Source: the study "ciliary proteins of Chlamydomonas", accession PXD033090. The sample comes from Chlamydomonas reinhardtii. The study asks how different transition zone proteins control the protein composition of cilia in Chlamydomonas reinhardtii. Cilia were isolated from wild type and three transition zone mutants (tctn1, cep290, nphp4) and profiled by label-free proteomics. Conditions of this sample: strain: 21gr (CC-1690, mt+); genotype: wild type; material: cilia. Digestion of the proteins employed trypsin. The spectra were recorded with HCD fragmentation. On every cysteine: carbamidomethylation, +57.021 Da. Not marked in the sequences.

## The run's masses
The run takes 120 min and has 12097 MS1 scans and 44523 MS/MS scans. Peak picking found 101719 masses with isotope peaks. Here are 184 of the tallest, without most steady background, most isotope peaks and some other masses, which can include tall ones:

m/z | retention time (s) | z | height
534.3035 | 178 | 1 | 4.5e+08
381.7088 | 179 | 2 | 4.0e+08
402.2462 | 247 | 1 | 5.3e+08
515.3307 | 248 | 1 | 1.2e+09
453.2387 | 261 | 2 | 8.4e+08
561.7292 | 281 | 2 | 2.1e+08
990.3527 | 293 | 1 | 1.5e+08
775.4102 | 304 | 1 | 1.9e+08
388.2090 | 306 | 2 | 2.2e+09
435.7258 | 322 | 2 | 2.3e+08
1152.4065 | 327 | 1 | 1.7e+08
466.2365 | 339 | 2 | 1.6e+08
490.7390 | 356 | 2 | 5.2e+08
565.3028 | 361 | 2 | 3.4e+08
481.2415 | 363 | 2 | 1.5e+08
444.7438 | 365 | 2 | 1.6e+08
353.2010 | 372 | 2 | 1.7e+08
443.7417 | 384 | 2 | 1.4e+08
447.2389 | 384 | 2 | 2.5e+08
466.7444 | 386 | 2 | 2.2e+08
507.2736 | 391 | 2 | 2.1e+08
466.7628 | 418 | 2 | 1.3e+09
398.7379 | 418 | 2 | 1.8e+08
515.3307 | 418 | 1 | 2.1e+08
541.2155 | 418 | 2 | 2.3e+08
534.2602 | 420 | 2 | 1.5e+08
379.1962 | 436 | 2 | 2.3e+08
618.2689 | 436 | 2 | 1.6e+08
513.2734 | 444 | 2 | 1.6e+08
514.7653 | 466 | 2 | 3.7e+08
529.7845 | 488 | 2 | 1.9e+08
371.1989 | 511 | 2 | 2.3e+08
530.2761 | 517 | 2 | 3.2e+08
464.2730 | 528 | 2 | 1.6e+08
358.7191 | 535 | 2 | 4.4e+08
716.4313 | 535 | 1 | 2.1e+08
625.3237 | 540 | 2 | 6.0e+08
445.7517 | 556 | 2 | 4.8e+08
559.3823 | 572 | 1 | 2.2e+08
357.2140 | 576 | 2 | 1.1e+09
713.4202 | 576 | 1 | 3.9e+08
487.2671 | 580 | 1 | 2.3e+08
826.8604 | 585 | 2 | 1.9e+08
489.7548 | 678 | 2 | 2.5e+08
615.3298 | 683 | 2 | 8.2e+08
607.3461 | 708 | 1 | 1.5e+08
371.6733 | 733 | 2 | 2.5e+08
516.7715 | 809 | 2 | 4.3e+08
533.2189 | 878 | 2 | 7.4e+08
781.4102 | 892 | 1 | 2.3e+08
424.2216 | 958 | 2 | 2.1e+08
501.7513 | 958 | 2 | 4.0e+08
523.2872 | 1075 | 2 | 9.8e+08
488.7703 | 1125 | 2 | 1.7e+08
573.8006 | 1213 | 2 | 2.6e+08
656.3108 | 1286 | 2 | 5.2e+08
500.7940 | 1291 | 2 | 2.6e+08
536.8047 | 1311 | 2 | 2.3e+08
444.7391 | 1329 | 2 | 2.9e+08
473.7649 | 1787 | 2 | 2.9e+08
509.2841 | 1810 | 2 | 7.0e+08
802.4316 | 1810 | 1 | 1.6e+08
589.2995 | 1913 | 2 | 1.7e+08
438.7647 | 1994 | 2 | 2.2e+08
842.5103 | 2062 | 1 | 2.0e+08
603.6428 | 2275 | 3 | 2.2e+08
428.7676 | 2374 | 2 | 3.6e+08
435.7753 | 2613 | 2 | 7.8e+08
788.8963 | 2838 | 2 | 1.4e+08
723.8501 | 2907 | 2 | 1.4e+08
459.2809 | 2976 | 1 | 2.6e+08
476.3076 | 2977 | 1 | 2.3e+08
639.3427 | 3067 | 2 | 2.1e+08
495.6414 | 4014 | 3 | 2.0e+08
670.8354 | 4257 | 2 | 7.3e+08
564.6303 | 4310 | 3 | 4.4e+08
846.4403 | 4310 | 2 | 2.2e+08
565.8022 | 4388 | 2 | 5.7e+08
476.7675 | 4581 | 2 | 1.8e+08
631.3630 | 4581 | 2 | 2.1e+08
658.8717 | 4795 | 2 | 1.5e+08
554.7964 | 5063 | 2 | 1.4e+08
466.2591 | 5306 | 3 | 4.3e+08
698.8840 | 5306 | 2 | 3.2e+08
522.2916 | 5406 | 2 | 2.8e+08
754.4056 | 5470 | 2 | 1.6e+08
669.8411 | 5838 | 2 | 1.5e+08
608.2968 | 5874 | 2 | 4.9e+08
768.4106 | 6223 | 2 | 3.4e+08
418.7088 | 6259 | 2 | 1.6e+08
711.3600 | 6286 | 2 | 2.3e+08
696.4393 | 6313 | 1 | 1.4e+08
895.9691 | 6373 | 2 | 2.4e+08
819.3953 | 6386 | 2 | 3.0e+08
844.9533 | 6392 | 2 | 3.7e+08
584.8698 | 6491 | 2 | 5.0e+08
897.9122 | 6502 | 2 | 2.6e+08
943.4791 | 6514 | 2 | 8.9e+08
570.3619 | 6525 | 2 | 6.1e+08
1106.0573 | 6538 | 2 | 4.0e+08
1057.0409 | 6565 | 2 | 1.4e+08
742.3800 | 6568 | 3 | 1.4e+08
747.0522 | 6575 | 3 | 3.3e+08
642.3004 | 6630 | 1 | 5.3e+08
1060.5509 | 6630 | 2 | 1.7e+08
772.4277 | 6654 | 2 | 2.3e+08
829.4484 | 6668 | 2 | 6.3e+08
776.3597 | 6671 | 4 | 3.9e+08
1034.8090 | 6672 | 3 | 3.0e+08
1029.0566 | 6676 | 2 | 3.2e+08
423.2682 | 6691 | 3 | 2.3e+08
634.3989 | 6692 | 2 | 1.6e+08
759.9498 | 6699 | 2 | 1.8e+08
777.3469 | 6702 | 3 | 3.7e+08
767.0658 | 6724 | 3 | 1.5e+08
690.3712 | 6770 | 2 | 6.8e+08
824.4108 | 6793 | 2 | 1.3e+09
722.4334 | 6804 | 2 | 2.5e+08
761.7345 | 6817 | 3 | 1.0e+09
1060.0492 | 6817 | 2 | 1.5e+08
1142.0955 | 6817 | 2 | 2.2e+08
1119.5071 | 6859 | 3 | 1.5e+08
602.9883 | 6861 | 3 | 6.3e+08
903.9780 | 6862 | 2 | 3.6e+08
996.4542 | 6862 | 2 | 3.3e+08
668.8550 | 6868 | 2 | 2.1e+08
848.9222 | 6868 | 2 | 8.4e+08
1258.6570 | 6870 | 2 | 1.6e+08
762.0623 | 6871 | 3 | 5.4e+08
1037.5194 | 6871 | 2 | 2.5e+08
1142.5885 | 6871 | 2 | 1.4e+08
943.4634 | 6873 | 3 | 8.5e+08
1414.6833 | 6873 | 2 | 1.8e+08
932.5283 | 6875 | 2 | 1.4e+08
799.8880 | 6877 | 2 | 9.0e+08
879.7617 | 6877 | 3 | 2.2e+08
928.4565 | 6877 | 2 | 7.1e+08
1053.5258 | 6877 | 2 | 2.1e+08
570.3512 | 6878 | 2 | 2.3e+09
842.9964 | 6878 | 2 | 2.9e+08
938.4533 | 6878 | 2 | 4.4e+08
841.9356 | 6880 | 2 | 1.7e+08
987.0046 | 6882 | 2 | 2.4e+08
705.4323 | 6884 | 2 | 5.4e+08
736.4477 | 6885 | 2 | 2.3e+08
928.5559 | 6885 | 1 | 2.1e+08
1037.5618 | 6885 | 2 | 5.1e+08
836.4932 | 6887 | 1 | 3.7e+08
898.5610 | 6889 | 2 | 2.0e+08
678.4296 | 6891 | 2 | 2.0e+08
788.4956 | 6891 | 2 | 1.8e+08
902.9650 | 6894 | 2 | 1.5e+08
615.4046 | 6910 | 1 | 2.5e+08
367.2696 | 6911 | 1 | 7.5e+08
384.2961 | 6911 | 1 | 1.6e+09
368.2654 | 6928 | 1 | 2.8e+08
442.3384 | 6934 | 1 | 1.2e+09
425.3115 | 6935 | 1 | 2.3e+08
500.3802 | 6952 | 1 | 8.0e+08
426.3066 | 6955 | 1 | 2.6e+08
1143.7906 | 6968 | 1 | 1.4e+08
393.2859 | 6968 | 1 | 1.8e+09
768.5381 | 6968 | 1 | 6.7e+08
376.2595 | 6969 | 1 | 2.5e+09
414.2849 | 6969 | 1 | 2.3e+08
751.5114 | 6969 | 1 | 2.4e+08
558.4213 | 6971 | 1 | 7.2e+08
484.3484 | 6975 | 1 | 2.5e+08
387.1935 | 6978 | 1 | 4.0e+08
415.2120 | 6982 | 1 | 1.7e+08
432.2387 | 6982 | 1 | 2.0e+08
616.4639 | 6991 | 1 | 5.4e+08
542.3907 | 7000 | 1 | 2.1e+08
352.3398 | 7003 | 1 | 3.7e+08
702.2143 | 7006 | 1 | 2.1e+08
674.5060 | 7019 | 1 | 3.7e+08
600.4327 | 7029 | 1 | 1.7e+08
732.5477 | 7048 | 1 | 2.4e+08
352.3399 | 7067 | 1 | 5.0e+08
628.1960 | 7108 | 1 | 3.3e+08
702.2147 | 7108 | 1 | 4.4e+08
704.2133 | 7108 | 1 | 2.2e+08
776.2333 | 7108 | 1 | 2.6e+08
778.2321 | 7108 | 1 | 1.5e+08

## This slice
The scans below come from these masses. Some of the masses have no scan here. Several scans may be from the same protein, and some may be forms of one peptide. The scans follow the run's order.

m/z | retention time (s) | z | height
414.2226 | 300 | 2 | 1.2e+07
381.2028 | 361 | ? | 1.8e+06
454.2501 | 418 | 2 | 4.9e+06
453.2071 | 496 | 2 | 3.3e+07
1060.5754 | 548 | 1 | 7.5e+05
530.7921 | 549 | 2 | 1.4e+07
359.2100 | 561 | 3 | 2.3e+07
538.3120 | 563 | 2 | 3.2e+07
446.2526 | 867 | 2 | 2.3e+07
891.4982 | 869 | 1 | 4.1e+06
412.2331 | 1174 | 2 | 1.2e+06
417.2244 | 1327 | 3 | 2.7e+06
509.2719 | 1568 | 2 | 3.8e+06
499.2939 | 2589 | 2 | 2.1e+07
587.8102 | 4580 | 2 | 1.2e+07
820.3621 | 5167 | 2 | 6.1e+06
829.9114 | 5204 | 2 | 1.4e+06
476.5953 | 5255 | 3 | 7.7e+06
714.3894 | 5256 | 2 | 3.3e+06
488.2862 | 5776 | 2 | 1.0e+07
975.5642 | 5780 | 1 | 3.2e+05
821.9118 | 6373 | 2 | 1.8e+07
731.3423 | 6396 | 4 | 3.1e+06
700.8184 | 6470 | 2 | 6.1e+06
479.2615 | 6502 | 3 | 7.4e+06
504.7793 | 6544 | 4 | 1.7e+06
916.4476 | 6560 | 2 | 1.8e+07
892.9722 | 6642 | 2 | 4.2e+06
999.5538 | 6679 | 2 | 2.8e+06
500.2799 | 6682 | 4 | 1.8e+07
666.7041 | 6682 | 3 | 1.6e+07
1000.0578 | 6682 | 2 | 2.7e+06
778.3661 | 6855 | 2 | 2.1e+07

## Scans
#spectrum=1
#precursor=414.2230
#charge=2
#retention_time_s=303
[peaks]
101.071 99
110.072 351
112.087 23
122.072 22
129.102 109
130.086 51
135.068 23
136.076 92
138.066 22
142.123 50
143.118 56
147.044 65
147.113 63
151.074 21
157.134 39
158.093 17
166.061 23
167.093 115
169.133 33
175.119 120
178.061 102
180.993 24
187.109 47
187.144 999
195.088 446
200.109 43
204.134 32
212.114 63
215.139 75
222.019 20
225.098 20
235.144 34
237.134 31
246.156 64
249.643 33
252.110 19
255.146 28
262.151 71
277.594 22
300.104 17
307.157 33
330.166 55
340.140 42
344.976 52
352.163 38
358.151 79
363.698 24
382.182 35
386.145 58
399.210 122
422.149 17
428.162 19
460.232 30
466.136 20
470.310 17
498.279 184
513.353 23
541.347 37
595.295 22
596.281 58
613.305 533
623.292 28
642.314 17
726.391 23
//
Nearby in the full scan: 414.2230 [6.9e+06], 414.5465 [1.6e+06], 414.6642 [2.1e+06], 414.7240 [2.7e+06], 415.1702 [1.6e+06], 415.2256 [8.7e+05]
Peptide candidates:
1) TIDVHSR (firm)
Peak assignments: immonium H = 110.072 | immonium R-NH3 = 112.087 | y1-NH3 = 158.093 | y1 = 175.119 | a2 = 187.144 | b2 = 215.139 | internal-HS = 225.098 | internal-VH = 237.134 | y4++ = 249.643 | y2 = 262.151 | y5++ = 307.157 | b3 = 330.166 | internal-DVH = 352.163 | y6++ = 363.698 | y3-NH3 = 382.182 | y3 = 399.210 | y4 = 498.279 | y5-H2O = 595.295 | y5-NH3 = 596.281 | y5 = 613.305 | y6 = 726.391

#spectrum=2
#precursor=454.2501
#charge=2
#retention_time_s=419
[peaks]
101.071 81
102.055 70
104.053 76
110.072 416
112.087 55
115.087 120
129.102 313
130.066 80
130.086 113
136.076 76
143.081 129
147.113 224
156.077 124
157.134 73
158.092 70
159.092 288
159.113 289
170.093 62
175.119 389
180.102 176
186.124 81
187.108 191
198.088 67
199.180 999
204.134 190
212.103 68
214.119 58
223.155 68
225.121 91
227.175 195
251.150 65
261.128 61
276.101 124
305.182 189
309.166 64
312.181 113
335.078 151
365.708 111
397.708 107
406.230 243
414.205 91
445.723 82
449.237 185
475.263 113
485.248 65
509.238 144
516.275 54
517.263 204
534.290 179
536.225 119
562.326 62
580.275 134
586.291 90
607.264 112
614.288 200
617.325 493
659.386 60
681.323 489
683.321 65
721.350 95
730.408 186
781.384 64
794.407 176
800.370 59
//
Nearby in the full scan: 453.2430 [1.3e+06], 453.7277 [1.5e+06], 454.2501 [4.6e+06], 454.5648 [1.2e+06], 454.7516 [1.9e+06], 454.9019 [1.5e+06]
Peptide candidates:
1) LLM(ox)QTTGK (firm)
Peak assignments: immonium Q = 101.071 | immonium M = 104.053 | y1-H2O = 129.102 | y1-NH3 = 130.086 | y1 = 147.113 | y2-H2O = 186.124 | y2-NH3 = 187.108 | a2 = 199.180 | y2 = 204.134 | b2 = 227.175 | y3 = 305.182 | y7-CH4SO++ = 365.708 | y7++ = 397.708 | y4 = 406.230 | b4-NH3 = 485.248 | y5-H2O = 516.275 | y5-NH3 = 517.263 | y5 = 534.290 | b5-NH3 = 586.291 | y6-CH4SO = 617.325 | y6 = 681.323 | y7-CH4SO = 730.408 | y7 = 794.407

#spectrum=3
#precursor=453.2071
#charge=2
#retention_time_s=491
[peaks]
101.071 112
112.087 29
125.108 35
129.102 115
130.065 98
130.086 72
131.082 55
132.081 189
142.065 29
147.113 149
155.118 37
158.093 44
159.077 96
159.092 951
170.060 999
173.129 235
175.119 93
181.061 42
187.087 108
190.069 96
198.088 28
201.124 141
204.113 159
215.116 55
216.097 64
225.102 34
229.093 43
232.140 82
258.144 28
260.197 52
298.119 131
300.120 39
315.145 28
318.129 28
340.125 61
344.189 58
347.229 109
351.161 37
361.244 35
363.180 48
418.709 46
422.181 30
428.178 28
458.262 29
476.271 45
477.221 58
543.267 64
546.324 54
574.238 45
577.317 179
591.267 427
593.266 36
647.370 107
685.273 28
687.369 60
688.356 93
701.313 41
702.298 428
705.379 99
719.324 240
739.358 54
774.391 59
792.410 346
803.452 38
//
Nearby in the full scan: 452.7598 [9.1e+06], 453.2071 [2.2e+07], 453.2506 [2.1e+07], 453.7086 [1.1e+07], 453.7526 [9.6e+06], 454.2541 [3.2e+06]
Peptide candidates:
1) WQNNMGR (firm)
Peak assignments: immonium Q = 101.071 | immonium R-NH3 = 112.087 | y1-NH3 = 158.093 | immonium W = 159.092 | y1 = 175.119 | y2-NH3 = 215.116 | y2 = 232.140 | b2-NH3 = 298.119 | b2 = 315.145 | y3 = 363.180 | y4 = 477.221 | y5-NH3 = 574.238 | y5 = 591.267 | y6-NH3 = 702.298 | y6 = 719.324
Probably mixed in: LSQTESLK (2+), giving y1 = 147.113 | b2 = 201.124 | y2 = 260.197 | y3 = 347.229 | y4 = 476.271 | y5 = 577.317 | y6 = 705.379 | y7 = 792.410

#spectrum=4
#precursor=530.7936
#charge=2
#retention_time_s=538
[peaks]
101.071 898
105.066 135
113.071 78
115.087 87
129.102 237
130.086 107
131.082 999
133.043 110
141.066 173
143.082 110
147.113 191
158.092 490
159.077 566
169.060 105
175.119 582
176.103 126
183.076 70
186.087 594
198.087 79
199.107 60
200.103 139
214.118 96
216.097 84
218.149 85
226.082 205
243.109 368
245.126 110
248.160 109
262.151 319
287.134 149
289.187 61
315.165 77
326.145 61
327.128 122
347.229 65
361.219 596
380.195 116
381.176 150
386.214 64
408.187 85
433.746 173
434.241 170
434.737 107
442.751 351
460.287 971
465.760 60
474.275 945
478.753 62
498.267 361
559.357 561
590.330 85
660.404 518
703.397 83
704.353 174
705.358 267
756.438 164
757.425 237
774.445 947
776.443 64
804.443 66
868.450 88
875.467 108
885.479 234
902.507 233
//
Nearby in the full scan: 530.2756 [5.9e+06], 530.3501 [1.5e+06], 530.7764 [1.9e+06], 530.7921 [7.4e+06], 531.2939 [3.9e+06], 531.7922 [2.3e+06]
Peptide candidates:
1) SAQNTVVVSR (firm)
Peak assignments: immonium Q = 101.071 | a2 = 131.082 | b2-H2O = 141.066 | y1-NH3 = 158.092 | b2 = 159.077 | y1 = 175.119 | internal-NT-H2O = 198.087 | internal-AQ = 200.103 | internal-NT = 216.097 | internal-QN = 243.109 | y2-NH3 = 245.126 | y2 = 262.151 | b3 = 287.134 | internal-NTV = 315.165 | y3 = 361.219 | y8-H2O++ = 442.751 | y4 = 460.287 | y5 = 559.357 | y6 = 660.404 | y7-H2O = 756.438 | y7-NH3 = 757.425 | y7 = 774.445 | b9-H2O = 868.450 | y8-NH3 = 885.479 | y8 = 902.507

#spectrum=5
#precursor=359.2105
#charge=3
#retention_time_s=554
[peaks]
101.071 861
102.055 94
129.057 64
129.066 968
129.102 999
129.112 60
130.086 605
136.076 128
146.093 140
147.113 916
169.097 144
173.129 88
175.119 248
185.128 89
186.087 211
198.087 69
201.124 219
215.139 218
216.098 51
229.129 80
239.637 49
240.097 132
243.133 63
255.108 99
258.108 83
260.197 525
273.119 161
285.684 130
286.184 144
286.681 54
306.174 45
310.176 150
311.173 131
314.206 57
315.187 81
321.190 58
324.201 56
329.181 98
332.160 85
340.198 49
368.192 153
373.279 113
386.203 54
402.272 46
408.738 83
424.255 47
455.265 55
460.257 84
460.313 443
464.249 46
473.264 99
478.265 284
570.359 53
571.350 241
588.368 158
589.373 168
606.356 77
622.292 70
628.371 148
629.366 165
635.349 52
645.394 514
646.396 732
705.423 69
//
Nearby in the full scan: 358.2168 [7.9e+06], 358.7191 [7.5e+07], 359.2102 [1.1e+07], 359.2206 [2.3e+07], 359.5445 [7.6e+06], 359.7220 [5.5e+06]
Peptide candidates:
1) LEQVKPAYK (firm)
Peak assignments: immonium Q = 101.071 | immonium E = 102.055 | y1-H2O = 129.102 | y1-NH3 = 130.086 | immonium Y = 136.076 | y1 = 147.113 | a2 = 215.139 | y4++ = 239.637 | b2 = 243.133 | y2 = 310.176 | internal-PAY = 332.160 | y7-NH3++ = 408.738 | y4-H2O = 460.257 | y4 = 478.265 | y5 = 606.356 | y6 = 705.423
Probably mixed in: AGQSLLK (2+), giving b2 = 129.066 | y2 = 260.197 | y3 = 373.279 | y4 = 460.313 | y5 = 588.368 | y6 = 645.394

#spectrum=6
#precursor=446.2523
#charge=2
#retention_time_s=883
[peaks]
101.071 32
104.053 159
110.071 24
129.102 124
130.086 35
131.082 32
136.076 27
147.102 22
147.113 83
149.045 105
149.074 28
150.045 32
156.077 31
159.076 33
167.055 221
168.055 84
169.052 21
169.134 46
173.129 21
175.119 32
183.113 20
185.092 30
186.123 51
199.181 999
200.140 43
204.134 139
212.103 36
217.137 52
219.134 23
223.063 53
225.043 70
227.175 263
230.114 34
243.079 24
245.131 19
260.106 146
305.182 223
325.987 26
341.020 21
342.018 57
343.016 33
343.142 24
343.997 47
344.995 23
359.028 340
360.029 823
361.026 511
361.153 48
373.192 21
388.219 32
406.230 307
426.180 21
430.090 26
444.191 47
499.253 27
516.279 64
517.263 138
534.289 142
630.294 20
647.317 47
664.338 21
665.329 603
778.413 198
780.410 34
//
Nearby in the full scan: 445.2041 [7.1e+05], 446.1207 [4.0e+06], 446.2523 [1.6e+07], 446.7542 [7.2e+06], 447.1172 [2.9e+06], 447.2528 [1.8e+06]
Against scan 2, this peptide measures about 16.00 Da lighter. Recurring here: scan 2's b2, y1, y2, y3, y4 and y5. Shifted by that mass: scan 2's y6 to 665.329, y7 to 778.413.
Peptide candidates:
1) LLMQTTGK (firm)
Peak assignments: immonium Q = 101.071 | immonium M = 104.053 | y1-H2O = 129.102 | y1-NH3 = 130.086 | internal-TG-CO = 131.082 | y1 = 147.113 | internal-TG = 159.076 | y2-H2O = 186.123 | a2 = 199.181 | y2 = 204.134 | internal-QT-H2O = 212.103 | internal-LM-CO = 217.137 | b2 = 227.175 | internal-QT = 230.114 | internal-LM = 245.131 | internal-MQ = 260.106 | y3 = 305.182 | internal-MQT-H2O = 343.142 | internal-MQT = 361.153 | internal-LMQ = 373.192 | y4-H2O = 388.219 | y4 = 406.230 | y5-H2O = 516.279 | y5-NH3 = 517.263 | y5 = 534.289 | y6-H2O = 647.317 | y6 = 665.329 | y7 = 778.413

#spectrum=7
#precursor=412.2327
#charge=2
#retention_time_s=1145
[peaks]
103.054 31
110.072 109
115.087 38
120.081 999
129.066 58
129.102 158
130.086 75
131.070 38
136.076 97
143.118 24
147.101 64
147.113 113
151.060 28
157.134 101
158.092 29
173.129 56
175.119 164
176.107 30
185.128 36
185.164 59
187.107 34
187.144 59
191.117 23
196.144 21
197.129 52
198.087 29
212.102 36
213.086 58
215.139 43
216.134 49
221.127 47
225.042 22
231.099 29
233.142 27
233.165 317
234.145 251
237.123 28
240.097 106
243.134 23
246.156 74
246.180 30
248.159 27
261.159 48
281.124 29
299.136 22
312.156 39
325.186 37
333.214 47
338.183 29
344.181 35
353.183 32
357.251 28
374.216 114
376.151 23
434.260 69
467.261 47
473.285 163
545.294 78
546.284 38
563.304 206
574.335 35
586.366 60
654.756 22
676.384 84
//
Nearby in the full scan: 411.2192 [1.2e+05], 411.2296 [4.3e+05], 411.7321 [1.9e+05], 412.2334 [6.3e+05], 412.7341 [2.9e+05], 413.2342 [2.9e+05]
Peptide candidates:
1) FLETVSK (firm)
Peak assignments: immonium F = 120.081 | y1-H2O = 129.102 | y1-NH3 = 130.086 | y1 = 147.113 | internal-VS = 187.107 | internal-ET-H2O = 213.086 | internal-LE-CO = 215.139 | y2-H2O = 216.134 | internal-ET = 231.099 | a2 = 233.165 | y2 = 234.145 | internal-LE = 243.134 | b2 = 261.159 | y3 = 333.214 | internal-LET = 344.181 | y4 = 434.260 | y5-H2O = 545.294 | y5 = 563.304 | y6 = 676.384

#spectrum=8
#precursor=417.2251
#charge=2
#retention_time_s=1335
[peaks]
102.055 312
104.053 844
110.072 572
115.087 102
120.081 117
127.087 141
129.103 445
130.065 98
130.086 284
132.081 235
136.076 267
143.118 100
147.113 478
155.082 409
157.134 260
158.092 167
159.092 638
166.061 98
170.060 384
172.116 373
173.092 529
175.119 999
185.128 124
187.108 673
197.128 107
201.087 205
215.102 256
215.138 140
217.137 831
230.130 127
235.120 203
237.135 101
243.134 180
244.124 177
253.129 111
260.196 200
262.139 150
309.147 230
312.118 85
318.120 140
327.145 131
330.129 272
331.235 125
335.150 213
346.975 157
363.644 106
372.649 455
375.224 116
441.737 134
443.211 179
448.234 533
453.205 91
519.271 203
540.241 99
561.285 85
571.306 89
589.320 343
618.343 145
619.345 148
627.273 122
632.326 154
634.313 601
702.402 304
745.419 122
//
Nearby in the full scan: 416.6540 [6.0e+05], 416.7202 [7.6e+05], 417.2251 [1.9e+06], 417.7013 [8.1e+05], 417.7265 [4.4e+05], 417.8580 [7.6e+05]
Peptide candidates:
1) MLEEAIK (good)
Peak assignments: immonium E = 102.055 | immonium M = 104.053 | y1-H2O = 129.103 | y1-NH3 = 130.086 | y1 = 147.113 | a2 = 217.137 | y2 = 260.196 | internal-EEA-H2O = 312.118 | internal-EEA = 330.129 | y3 = 331.235 | internal-LEEA = 443.211 | y5-H2O = 571.306 | y5 = 589.320 | y6 = 702.402

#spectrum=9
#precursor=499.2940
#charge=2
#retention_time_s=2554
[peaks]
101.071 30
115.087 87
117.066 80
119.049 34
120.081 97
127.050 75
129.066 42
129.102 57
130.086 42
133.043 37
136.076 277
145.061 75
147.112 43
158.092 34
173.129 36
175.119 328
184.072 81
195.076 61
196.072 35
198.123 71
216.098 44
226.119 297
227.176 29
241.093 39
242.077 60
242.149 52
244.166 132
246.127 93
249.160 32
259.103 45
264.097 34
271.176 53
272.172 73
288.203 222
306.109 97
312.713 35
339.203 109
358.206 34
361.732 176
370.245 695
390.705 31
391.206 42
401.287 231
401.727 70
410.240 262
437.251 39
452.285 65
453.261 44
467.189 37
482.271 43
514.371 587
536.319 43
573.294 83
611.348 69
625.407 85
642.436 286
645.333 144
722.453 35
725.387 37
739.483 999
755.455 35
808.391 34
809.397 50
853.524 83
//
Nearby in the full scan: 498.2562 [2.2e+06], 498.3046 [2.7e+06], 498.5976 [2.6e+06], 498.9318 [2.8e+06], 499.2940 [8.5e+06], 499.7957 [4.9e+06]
Peptide candidates:
1) GSNPQLILR (firm)
Peak assignments: immonium Q = 101.071 | a2 = 117.066 | b2-H2O = 127.050 | b2 = 145.061 | y1-NH3 = 158.092 | y1 = 175.119 | internal-PQ-CO = 198.123 | internal-PQ = 226.119 | internal-LI = 227.176 | b3-H2O = 241.093 | b3-NH3 = 242.077 | internal-QL = 242.149 | b3 = 259.103 | y2-NH3 = 271.176 | y2 = 288.203 | internal-PQL = 339.203 | y6-NH3++ = 361.732 | y6++ = 370.245 | y3 = 401.287 | internal-PQLI = 452.285 | b5-NH3 = 467.189 | y4 = 514.371 | y5-NH3 = 625.407 | y6-NH3 = 722.453 | y6 = 739.483 | y7 = 853.524

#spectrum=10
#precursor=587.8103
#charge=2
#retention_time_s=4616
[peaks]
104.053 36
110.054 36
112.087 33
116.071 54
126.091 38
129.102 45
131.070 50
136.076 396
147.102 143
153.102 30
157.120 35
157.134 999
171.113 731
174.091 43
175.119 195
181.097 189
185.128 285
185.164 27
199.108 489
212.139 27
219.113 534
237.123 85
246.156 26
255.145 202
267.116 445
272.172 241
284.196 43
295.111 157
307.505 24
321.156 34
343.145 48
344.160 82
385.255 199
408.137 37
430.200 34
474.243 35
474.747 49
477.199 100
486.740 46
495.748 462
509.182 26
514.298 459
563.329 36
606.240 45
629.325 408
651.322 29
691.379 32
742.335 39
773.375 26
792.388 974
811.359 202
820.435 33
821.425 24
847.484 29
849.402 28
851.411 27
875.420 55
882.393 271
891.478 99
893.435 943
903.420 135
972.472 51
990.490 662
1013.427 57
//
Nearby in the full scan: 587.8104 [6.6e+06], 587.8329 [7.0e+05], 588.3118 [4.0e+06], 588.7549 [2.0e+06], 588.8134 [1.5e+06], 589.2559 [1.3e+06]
Peptide candidates:
1) AIPTYDELPR (firm)
Peak assignments: immonium R-NH3 = 112.087 | immonium Y = 136.076 | a2 = 157.134 | internal-PT-CO = 171.113 | y1 = 175.119 | internal-PT-H2O = 181.097 | b2 = 185.128 | internal-PT = 199.108 | y2-NH3 = 255.145 | y2 = 272.172 | y3 = 385.255 | internal-YDE = 408.137 | internal-PTYD = 477.199 | y8-H2O++ = 486.740 | y8++ = 495.748 | y4 = 514.298 | internal-PTYDE = 606.240 | y5 = 629.325 | y6 = 792.388 | y7-H2O = 875.420 | y7 = 893.435 | y8-H2O = 972.472 | y8 = 990.490

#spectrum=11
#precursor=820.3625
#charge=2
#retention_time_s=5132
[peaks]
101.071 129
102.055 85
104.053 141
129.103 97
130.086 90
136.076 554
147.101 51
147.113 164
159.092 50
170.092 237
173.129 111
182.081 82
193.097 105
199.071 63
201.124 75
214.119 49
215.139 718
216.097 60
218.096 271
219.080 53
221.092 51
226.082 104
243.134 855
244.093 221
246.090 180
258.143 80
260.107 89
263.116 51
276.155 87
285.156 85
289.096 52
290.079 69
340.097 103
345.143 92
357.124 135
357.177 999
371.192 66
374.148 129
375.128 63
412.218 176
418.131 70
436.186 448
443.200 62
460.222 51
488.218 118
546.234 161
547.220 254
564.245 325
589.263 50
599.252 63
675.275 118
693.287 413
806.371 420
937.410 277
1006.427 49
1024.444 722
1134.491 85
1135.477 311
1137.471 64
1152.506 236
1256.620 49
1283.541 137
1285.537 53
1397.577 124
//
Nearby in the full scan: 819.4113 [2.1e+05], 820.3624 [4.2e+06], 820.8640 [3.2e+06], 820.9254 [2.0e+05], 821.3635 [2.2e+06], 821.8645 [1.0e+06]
Peptide candidates:
1) LENMQSMLEQCEK (firm)
Peak assignments: immonium Q = 101.071 | immonium E = 102.055 | immonium M = 104.053 | y1-H2O = 129.103 | y1-NH3 = 130.086 | y1 = 147.113 | a2 = 215.139 | internal-QS = 216.097 | internal-NM-CO = 218.096 | internal-SM = 219.080 | internal-EN-H2O = 226.082 | b2 = 243.134 | internal-EN = 244.093 | internal-NM = 246.090 | y2-H2O = 258.143 | internal-MQ = 260.107 | y2 = 276.155 | internal-QC = 289.096 | internal-CE = 290.079 | b3 = 357.177 | internal-LEQ = 371.192 | internal-NMQ = 374.148 | y3 = 436.186 | a4 = 460.222 | b4 = 488.218 | y4-H2O = 546.234 | y4-NH3 = 547.220 | y4 = 564.245 | b5-NH3 = 599.252 | y5-H2O = 675.275 | y5 = 693.287 | y6 = 806.371 | y7 = 937.410 | y8-H2O = 1006.427 | y8 = 1024.444 | y9-H2O = 1134.491 | y9-NH3 = 1135.477 | y9 = 1152.506 | y10 = 1283.541 | y11 = 1397.577

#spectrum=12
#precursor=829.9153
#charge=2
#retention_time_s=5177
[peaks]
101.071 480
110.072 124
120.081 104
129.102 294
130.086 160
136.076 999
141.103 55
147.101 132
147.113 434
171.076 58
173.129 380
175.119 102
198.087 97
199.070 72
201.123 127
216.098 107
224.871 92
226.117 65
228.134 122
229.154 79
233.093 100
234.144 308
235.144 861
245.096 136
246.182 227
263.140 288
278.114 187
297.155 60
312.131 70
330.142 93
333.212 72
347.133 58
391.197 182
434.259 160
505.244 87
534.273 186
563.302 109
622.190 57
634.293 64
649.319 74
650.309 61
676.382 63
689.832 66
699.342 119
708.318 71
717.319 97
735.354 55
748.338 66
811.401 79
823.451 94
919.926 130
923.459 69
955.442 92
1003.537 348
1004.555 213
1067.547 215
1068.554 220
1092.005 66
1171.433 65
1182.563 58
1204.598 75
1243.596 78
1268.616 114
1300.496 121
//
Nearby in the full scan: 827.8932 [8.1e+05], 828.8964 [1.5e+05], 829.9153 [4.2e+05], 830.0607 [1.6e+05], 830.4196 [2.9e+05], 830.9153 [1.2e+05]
Relative to scan 7, this peptide measures about 835.37 Da heavier. Recurring here: scan 7's y1, y2, y3, y4, y5 and y6.
Peptide candidates:
1) YVQSNPM(ox)FLETVSK (good)
Peak assignments: immonium Q = 101.071 | immonium F = 120.081 | y1-H2O = 129.102 | y1-NH3 = 130.086 | immonium Y = 136.076 | y1 = 147.113 | internal-TV-CO = 173.129 | internal-QS-H2O = 198.087 | internal-TV = 201.123 | internal-QS = 216.098 | internal-VQ = 228.134 | y2 = 234.144 | a2 = 235.144 | internal-PM(ox) = 245.096 | b2 = 263.140 | internal-QSN-H2O = 312.131 | internal-QSN = 330.142 | y3 = 333.212 | b3 = 391.197 | y4 = 434.259 | internal-PM(ox)FL = 505.244 | y9++ = 534.273 | y5 = 563.302 | internal-PM(ox)FLE = 634.293 | y6 = 676.382 | y12-H2O++ = 689.832 | y7 = 823.451 | y9-CH4SO = 1003.537 | y9 = 1067.547 | y9 13C = 1068.554 | y11 = 1268.616

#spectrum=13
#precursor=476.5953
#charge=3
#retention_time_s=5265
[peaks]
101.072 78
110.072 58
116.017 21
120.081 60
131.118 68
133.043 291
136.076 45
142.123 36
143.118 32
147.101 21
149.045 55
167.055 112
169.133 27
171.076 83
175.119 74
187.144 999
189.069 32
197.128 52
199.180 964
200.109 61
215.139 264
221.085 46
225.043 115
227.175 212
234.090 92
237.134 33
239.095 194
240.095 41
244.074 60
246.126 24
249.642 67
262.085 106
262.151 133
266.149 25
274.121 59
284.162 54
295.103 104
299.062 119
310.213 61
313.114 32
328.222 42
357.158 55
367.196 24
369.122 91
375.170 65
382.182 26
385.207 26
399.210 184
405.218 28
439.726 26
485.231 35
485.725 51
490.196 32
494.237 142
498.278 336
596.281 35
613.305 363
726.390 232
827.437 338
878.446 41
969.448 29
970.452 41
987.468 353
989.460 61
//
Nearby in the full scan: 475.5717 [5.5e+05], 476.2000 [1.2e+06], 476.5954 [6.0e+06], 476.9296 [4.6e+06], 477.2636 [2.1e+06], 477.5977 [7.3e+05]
Against scan 1, the neutral mass is about 600.33 Da heavier. Shared peaks include that scan's y1, y2, y3, y4, y4++, y5 and y6.
Peptide candidates:
1) LITLCTIDVHSR (firm)
Peak assignments: immonium H = 110.072 | immonium C(cam) = 133.043 | y1 = 175.119 | internal-IT-CO = 187.144 | internal-IT-H2O = 197.128 | a2 = 199.180 | y3++ = 200.109 | internal-IT = 215.139 | b2 = 227.175 | internal-CT-CO = 234.090 | internal-VH = 237.134 | internal-CT-H2O = 244.074 | internal-LC-CO = 246.126 | y4++ = 249.642 | internal-CT = 262.085 | y2 = 262.151 | internal-LC = 274.121 | b3-H2O = 310.213 | b3 = 328.222 | internal-TLC-H2O = 357.158 | internal-TLC = 375.170 | y3-NH3 = 382.182 | y3 = 399.210 | y7-H2O++ = 405.218 | y8-H2O++ = 485.231 | y8-NH3++ = 485.725 | internal-CTID = 490.196 | y8++ = 494.237 | y4 = 498.278 | y5-NH3 = 596.281 | y5 = 613.305 | y6 = 726.390 | y7 = 827.437 | y8-H2O = 969.448 | y8 = 987.468

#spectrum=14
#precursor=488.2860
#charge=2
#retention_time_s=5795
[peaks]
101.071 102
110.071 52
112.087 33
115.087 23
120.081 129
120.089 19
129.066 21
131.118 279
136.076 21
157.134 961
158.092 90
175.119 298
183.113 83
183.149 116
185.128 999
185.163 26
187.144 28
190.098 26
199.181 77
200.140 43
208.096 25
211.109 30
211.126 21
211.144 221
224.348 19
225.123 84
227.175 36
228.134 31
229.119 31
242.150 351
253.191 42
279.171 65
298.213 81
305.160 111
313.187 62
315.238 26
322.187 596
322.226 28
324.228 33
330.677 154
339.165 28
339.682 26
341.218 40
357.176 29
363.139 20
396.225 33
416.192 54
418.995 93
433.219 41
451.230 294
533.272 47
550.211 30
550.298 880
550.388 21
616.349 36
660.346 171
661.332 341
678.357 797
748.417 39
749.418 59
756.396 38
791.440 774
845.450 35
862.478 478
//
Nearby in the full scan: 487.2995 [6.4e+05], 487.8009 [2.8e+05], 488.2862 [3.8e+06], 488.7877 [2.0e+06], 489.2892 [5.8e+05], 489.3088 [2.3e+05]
Peptide candidates:
1) LALQVEFR (firm)
Peak assignments: immonium Q = 101.071 | immonium R-NH3 = 112.087 | immonium F = 120.081 | a2 = 157.134 | y1-NH3 = 158.092 | y1 = 175.119 | b2 = 185.128 | internal-QV-CO = 200.140 | internal-VE-H2O = 211.109 | internal-QV = 228.134 | internal-VE = 229.119 | internal-LQ = 242.150 | b3 = 298.213 | y2-NH3 = 305.160 | internal-ALQ = 313.187 | y2 = 322.187 | y5-H2O++ = 330.677 | internal-QVE-H2O = 339.165 | y5++ = 339.682 | internal-LQV = 341.218 | internal-QVE = 357.176 | y6++ = 396.225 | y3-H2O = 433.219 | y3 = 451.230 | y4-NH3 = 533.272 | y4 = 550.298 | y5-H2O = 660.346 | y5-NH3 = 661.332 | y5 = 678.357 | y6 = 791.440 | y7-NH3 = 845.450 | y7 = 862.478

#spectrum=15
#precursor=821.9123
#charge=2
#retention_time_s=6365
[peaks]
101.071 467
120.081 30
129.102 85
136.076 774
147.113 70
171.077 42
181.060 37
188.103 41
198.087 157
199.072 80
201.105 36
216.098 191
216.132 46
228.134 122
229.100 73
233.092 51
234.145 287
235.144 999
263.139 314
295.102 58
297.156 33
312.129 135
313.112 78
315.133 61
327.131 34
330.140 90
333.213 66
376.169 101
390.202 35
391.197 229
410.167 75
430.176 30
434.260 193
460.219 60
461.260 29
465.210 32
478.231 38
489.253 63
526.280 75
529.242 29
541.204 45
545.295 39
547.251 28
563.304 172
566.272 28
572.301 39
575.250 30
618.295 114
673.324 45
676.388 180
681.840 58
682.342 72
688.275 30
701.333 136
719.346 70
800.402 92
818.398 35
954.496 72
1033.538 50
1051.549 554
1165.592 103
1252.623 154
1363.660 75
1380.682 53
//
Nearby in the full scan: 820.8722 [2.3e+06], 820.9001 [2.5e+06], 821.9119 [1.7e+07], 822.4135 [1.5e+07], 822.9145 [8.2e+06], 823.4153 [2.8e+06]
Against scan 12, the neutral mass is about 16.01 Da lighter. Shared peaks include scan 12's b2, b3, y1, y2, y3, y4, y5 and y6. Moved by the same mass, divided by the ion's charge: that scan's y9 to 1051.549, y9++ to 526.280, y11 to 1252.623.
Peptide candidates:
1) YVQSNPMFLETVSK (firm)
Peak assignments: immonium Q = 101.071 | immonium F = 120.081 | y1-H2O = 129.102 | immonium Y = 136.076 | y1 = 147.113 | internal-QS-CO = 188.103 | internal-QS-H2O = 198.087 | internal-PM-CO = 201.105 | internal-QS = 216.098 | y2-H2O = 216.132 | internal-VQ = 228.134 | internal-PM = 229.100 | y2 = 234.145 | a2 = 235.144 | b2 = 263.139 | internal-QSN-H2O = 312.129 | internal-QSN = 330.140 | y3 = 333.213 | internal-PMF = 376.169 | internal-FLE = 390.202 | b3 = 391.197 | internal-SNPM = 430.176 | y4 = 434.260 | b4-H2O = 460.219 | b4 = 478.231 | internal-PMFL = 489.253 | y9++ = 526.280 | y5-H2O = 545.295 | y5 = 563.304 | b5-NH3 = 575.250 | internal-PMFLE = 618.295 | y6 = 676.388 | y12-H2O++ = 681.840 | y12-H2O++ 13C = 682.342 | internal-PMFLET = 719.346 | y8 = 954.496 | y9-H2O = 1033.538 | y9 = 1051.549 | y10 = 1165.592 | y11 = 1252.623 | y12-NH3 = 1363.660 | y12 = 1380.682

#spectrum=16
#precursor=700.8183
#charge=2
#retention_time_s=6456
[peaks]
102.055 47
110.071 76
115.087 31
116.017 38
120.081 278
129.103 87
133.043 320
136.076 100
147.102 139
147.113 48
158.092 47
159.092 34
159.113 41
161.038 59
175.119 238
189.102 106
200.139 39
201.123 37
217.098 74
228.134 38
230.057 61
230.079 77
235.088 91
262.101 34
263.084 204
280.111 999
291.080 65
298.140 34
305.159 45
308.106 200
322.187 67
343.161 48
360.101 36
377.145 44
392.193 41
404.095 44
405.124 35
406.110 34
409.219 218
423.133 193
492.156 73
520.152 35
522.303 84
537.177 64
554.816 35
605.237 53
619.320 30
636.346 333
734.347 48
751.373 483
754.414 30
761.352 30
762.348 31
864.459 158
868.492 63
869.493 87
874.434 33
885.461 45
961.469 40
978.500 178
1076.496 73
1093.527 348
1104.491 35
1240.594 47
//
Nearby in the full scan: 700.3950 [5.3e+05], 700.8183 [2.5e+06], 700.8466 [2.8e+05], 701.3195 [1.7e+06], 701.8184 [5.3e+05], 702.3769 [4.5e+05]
Peptide candidates:
1) CFDNIDNLSFR (firm)
Peak assignments: immonium F = 120.081 | a1 = 133.043 | y1-NH3 = 158.092 | y1 = 175.119 | internal-NI-CO = 200.139 | internal-LS = 201.123 | internal-NI = 228.134 | internal-DN = 230.079 | a2 = 280.111 | y2-NH3 = 305.159 | b2 = 308.106 | y2 = 322.187 | internal-DNI = 343.161 | internal-FDN = 377.145 | y3-NH3 = 392.193 | b3-H2O = 405.124 | y3 = 409.219 | b3 = 423.133 | b4-NH3 = 520.152 | y4 = 522.303 | b4 = 537.177 | y5-NH3 = 619.320 | y5 = 636.346 | y6-NH3 = 734.347 | y6 = 751.373 | y7 = 864.459 | y8-NH3 = 961.469 | y8 = 978.500 | y9-NH3 = 1076.496 | y9 = 1093.527 | y10 = 1240.594

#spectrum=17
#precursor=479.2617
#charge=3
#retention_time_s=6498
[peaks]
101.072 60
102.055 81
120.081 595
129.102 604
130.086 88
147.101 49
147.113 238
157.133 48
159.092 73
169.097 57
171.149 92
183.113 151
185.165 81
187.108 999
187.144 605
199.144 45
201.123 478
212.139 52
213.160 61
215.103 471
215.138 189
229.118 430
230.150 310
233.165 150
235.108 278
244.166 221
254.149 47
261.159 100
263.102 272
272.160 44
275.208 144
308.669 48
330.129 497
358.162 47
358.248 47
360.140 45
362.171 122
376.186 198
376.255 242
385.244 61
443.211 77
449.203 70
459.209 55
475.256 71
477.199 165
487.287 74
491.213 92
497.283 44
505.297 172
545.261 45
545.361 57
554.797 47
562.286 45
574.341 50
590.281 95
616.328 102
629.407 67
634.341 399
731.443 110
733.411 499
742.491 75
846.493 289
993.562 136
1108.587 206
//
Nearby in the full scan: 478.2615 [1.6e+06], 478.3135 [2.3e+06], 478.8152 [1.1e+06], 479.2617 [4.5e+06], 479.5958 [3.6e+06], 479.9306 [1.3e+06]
Peptide candidates:
1) IDVDFLVEETKK (firm)
Peak assignments: immonium E = 102.055 | immonium F = 120.081 | y1-H2O = 129.102 | y1-NH3 = 130.086 | y1 = 147.113 | a2 = 201.123 | b2 = 229.118 | y2 = 275.208 | y5-H2O++ = 308.669 | internal-DVD = 330.129 | internal-VEE = 358.162 | y3-H2O = 358.248 | internal-EET = 360.140 | internal-VDF = 362.171 | internal-DFL = 376.186 | y3 = 376.255 | b4 = 443.211 | internal-VEET = 459.209 | internal-VDFL = 475.256 | internal-DVDF = 477.199 | y4-H2O = 487.287 | y8++ = 497.283 | y4 = 505.297 | y9++ = 554.797 | a5 = 562.286 | b5 = 590.281 | y5-H2O = 616.328 | y5 = 634.341 | y6 = 733.411 | y7 = 846.493 | y8 = 993.562 | y9 = 1108.587

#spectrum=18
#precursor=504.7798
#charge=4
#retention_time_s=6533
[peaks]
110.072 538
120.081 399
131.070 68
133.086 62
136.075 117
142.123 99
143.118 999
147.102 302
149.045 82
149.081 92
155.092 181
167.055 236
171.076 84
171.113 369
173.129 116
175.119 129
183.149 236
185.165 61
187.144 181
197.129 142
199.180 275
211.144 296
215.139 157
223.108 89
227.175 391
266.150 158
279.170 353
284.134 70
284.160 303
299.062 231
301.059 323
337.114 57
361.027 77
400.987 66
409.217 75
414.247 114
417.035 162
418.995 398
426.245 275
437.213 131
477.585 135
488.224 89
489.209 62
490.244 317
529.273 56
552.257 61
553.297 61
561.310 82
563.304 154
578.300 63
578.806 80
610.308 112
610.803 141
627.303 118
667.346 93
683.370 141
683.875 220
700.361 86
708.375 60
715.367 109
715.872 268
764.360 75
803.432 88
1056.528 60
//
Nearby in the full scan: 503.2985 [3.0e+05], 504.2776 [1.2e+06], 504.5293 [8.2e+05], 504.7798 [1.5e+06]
Peptide candidates:
1) AVLTSLPLVQDLHHPAM(ox)R with an M+2 precursor (good)
Peak assignments: immonium H = 110.072 | a2 = 143.118 | b2 = 171.113 | y1 = 175.119 | y4-CH4SO = 426.245 | y8-NH3++ = 488.224 | y4 = 490.244 | y9-NH3++ = 552.257 | internal-PLVQD = 553.297 | y5-CH4SO = 563.304 | y10-CH4SO++ = 578.300 | y10-CH4SO++ 13C = 578.806 | y10++ = 610.308 | y5 = 627.303 | y12-CH4SO++ = 683.370 | y12-CH4SO++ 13C = 683.875 | y6-CH4SO = 700.361 | y12++ = 715.367 | y12++ 13C = 715.872 | y6 = 764.360 | y9-CH4SO = 1056.528

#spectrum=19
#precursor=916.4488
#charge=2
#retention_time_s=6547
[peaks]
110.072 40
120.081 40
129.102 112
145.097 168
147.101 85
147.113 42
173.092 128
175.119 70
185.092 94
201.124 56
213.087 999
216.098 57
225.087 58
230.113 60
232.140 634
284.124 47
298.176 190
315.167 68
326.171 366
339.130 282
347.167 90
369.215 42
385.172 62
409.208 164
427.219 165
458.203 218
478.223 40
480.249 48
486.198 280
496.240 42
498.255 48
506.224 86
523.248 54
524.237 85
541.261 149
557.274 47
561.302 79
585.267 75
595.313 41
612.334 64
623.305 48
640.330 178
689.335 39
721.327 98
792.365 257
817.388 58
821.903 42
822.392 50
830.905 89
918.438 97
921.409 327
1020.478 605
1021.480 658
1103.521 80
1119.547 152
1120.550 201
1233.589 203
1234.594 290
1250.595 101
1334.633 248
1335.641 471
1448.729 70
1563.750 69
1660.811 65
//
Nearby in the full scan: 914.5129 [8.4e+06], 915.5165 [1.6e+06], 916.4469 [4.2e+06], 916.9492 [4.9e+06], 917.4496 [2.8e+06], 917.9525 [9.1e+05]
Peptide candidates:
1) TAPDITNVVEACTLDGR (firm)
Peak assignments: a2 = 145.097 | b2 = 173.092 | y1 = 175.119 | y2 = 232.140 | internal-APD = 284.124 | internal-TNV = 315.167 | internal-PDI = 326.171 | y3 = 347.167 | b4 = 385.172 | internal-PDIT = 427.219 | b5-H2O = 480.249 | b5 = 498.255 | internal-PDITN = 541.261 | y5 = 561.302 | internal-PDITNV = 640.330 | y6 = 721.327 | y7 = 792.365 | y8 = 921.409 | y9 = 1020.478 | y9 13C = 1021.480 | y10 = 1119.547 | y10 13C = 1120.550 | y11 = 1233.589 | y11 13C = 1234.594 | y12 = 1334.633

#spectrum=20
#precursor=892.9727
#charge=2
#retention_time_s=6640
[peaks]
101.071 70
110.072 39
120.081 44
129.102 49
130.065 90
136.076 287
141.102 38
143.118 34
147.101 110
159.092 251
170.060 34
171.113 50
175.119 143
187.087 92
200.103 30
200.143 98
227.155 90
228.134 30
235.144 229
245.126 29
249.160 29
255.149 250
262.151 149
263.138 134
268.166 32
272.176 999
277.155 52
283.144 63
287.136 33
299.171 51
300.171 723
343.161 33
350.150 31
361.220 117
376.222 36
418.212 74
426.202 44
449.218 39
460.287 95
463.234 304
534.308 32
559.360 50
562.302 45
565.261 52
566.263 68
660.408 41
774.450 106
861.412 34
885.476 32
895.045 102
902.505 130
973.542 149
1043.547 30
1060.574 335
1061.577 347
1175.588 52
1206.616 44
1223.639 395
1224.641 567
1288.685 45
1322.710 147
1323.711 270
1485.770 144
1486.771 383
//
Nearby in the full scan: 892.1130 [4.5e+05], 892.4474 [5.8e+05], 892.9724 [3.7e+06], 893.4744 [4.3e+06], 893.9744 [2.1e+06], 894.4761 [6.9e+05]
Against scan 4, this peptide measures about 724.36 Da heavier. The peaks in common include scan 4's y1, y2, y3, y4, y5, y6, y7 and y8.
Peptide candidates:
1) WIYVYSAQNTVVVSR (firm)
Peak assignments: immonium Q = 101.071 | immonium Y = 136.076 | immonium W = 159.092 | y1 = 175.119 | internal-AQ = 200.103 | internal-YV-CO = 235.144 | y2-NH3 = 245.126 | internal-IY-CO = 249.160 | y2 = 262.151 | internal-YV = 263.138 | a2 = 272.176 | internal-IY = 277.155 | internal-SAQ = 287.136 | b2 = 300.171 | y3 = 361.220 | internal-IYV = 376.222 | internal-YVY = 426.202 | y4 = 460.287 | b3 = 463.234 | a4 = 534.308 | y5 = 559.360 | b4 = 562.302 | y6 = 660.408 | y7 = 774.450 | y8-NH3 = 885.476 | y8 = 902.505 | y9 = 973.542 | y10-NH3 = 1043.547 | y10 = 1060.574 | y10 13C = 1061.577 | y11-NH3 = 1206.616 | y11 = 1223.639 | y11 13C = 1224.641 | y12 = 1322.710 | y13 = 1485.770

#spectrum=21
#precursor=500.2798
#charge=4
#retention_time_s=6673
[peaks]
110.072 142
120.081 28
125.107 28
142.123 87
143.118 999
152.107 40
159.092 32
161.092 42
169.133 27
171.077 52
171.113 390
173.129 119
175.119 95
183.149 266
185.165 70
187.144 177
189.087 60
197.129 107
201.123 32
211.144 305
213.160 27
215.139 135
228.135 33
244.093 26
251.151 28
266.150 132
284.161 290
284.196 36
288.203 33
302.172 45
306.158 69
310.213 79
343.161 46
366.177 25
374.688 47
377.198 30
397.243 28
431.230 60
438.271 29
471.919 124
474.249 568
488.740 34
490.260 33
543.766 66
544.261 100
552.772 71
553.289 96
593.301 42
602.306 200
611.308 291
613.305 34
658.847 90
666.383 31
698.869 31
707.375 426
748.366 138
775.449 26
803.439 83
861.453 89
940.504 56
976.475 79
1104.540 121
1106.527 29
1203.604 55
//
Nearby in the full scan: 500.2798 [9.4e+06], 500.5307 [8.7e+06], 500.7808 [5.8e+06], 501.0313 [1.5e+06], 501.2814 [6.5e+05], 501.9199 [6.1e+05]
Peptide candidates:
1) AVLTSLPLVQDLHHPAMR (firm)
Peak assignments: immonium H = 110.072 | a2 = 143.118 | internal-TS-CO = 161.092 | internal-TS-H2O = 171.077 | b2 = 171.113 | internal-SL-CO = 173.129 | y1 = 175.119 | internal-LP-CO = 183.149 | internal-VL-CO = 185.165 | internal-LT-CO = 187.144 | internal-TS = 189.087 | internal-LT-H2O = 197.129 | internal-SL = 201.123 | internal-LP = 211.144 | internal-VL = 213.160 | internal-LT = 215.139 | internal-VQ = 228.135 | internal-QD = 244.093 | internal-LH = 251.151 | internal-LTS-H2O = 284.161 | b3 = 284.196 | internal-LTS = 302.172 | y2 = 306.158 | internal-PLV = 310.213 | internal-VQD = 343.161 | y6-NH3++ = 366.177 | y6++ = 374.688 | y3 = 377.198 | y7++ = 431.230 | internal-PLVQ = 438.271 | y12+++ = 471.919 | y4 = 474.249 | y8++ = 488.740 | y9-H2O++ = 543.766 | y9-NH3++ = 544.261 | y9++ = 552.772 | y10-H2O++ = 593.301 | y10++ = 602.306 | y5 = 611.308 | y11++ = 658.847 | internal-PLVQDL = 666.383 | y12++ = 707.375 | y6 = 748.366 | y7 = 861.453 | y8 = 976.475 | y9 = 1104.540 | y10 = 1203.604

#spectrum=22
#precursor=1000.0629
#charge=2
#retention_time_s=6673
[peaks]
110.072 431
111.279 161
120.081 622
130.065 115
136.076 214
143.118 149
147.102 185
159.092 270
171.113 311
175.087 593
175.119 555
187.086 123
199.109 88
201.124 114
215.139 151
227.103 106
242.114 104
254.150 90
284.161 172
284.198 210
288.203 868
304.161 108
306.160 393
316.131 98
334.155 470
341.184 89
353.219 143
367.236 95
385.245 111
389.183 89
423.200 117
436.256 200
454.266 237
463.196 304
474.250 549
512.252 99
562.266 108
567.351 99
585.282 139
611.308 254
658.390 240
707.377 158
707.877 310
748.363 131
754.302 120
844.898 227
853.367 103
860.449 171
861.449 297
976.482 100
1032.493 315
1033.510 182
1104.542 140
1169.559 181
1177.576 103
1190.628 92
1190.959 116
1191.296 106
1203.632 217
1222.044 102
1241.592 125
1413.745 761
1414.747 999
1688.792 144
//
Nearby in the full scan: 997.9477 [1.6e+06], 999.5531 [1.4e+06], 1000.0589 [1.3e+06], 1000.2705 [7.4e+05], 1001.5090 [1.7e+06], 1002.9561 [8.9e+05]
Peptide candidates:
1) AVLTSLPLVQDLHHPAMR with an M+1 precursor (good)
Peak assignments: immonium H = 110.072 | a2 = 143.118 | b2 = 171.113 | y1 = 175.119 | b3 = 284.198 | y2 = 306.160 | b4-H2O = 367.236 | b4 = 385.245 | b5-H2O = 454.266 | y4 = 474.250 | b6-H2O = 567.351 | y5 = 611.308 | y12++ = 707.377 | y12++ 13C = 707.877 | y6 = 748.363 | y7 = 861.449 | y8 = 976.482 | y9 = 1104.542 | y12 = 1413.745 | y12 13C = 1414.747

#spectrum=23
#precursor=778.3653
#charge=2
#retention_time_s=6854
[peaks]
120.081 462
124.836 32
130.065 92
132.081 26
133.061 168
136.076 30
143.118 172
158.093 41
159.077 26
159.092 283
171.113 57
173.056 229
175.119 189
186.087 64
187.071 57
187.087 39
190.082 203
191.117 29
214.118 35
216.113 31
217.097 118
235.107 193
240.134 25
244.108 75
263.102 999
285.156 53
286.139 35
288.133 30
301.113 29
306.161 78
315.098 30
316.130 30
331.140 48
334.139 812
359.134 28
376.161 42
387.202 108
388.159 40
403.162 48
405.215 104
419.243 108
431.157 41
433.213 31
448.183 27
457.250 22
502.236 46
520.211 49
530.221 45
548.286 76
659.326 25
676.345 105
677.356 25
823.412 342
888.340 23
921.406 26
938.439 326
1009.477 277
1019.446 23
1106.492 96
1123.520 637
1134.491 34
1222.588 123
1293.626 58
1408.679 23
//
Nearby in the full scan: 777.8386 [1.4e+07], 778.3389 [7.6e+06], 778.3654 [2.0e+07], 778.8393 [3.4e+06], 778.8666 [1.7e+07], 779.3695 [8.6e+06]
Peptide candidates:
1) FDAVNADFQELMR (firm)
Peak assignments: immonium F = 120.081 | internal-AV-CO = 143.118 | y1-NH3 = 158.093 | internal-DA-CO = 159.077 | internal-AV = 171.113 | y1 = 175.119 | internal-NA = 186.087 | internal-DA = 187.071 | internal-VN = 214.118 | a2 = 235.107 | b2 = 263.102 | internal-AVN = 285.156 | internal-DAV = 286.139 | internal-NAD = 301.113 | y2 = 306.161 | b3-H2O = 316.130 | b3 = 334.139 | y3 = 419.243 | internal-NADF = 448.183 | internal-QELM = 502.236 | b5-NH3 = 530.221 | y4 = 548.286 | y5 = 676.345 | y6 = 823.412 | y7-NH3 = 921.406 | y7 = 938.439 | y8 = 1009.477 | y9-NH3 = 1106.492 | y9 = 1123.520 | y10 = 1222.588 | y11 = 1293.626

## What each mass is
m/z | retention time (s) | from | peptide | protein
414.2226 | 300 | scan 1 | TIDVHSR | ODA4
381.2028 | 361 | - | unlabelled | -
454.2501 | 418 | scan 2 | LLM(ox)QTTGK | ODA4
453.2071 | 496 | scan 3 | WQNNMGR | ODA4
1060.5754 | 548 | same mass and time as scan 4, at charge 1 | SAQNTVVVSR | ODA4
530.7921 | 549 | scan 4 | SAQNTVVVSR | ODA4
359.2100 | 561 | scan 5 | LEQVKPAYK | ODA4
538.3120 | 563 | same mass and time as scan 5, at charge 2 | LEQVKPAYK | ODA4
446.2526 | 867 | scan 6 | LLMQTTGK | ODA4
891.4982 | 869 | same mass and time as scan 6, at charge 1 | LLMQTTGK | ODA4
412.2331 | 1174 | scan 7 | FLETVSK | ODA4
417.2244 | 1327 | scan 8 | MLEEAIK | ODA4
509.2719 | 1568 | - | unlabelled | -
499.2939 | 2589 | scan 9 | GSNPQLILR | ODA4
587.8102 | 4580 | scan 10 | AIPTYDELPR | ODA4
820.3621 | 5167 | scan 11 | LENMQSMLEQCEK | ODA4
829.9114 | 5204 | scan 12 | YVQSNPM(ox)FLETVSK | ODA4
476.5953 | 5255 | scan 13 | LITLCTIDVHSR | ODA4
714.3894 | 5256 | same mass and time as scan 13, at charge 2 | LITLCTIDVHSR | ODA4
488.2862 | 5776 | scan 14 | LALQVEFR | ODA4
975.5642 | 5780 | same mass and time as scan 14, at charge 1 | LALQVEFR | ODA4
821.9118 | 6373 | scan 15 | YVQSNPMFLETVSK | ODA4
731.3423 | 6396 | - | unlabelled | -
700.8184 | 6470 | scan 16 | CFDNIDNLSFR | ODA4
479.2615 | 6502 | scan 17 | IDVDFLVEETKK | ODA4
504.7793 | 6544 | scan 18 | AVLTSLPLVQDLHHPAM(ox)R with an M+2 precursor | ODA4
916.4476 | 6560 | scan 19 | TAPDITNVVEACTLDGR | ODA4
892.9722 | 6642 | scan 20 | WIYVYSAQNTVVVSR | ODA4
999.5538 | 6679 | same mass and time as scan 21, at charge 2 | AVLTSLPLVQDLHHPAMR | ODA4
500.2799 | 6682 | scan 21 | AVLTSLPLVQDLHHPAMR | ODA4
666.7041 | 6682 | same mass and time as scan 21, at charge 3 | AVLTSLPLVQDLHHPAMR | ODA4
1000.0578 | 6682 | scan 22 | AVLTSLPLVQDLHHPAMR with an M+1 precursor | ODA4
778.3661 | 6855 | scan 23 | FDAVNADFQELMR | ODA4

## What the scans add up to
- Scans 1, 2, 3, 4, 5, 6, 7, 8, 9, 10, 11, 12, 13, 14, 15, 16, 17, 18, 19, 20, 21, 22 and 23: 19 peptides of Dynein beta chain, flagellar outer arm (ODA4, Q39565). These scans cover residues 1287-1295, 1373-1384, 1404-1428, 1434-1441, 1533-1553, 1592-1621, 1625-1637, 1668-1676, 1681-1691, 1738-1745, 1747-1756, 1759-1773 and 1825-1836 of its 4568 residues.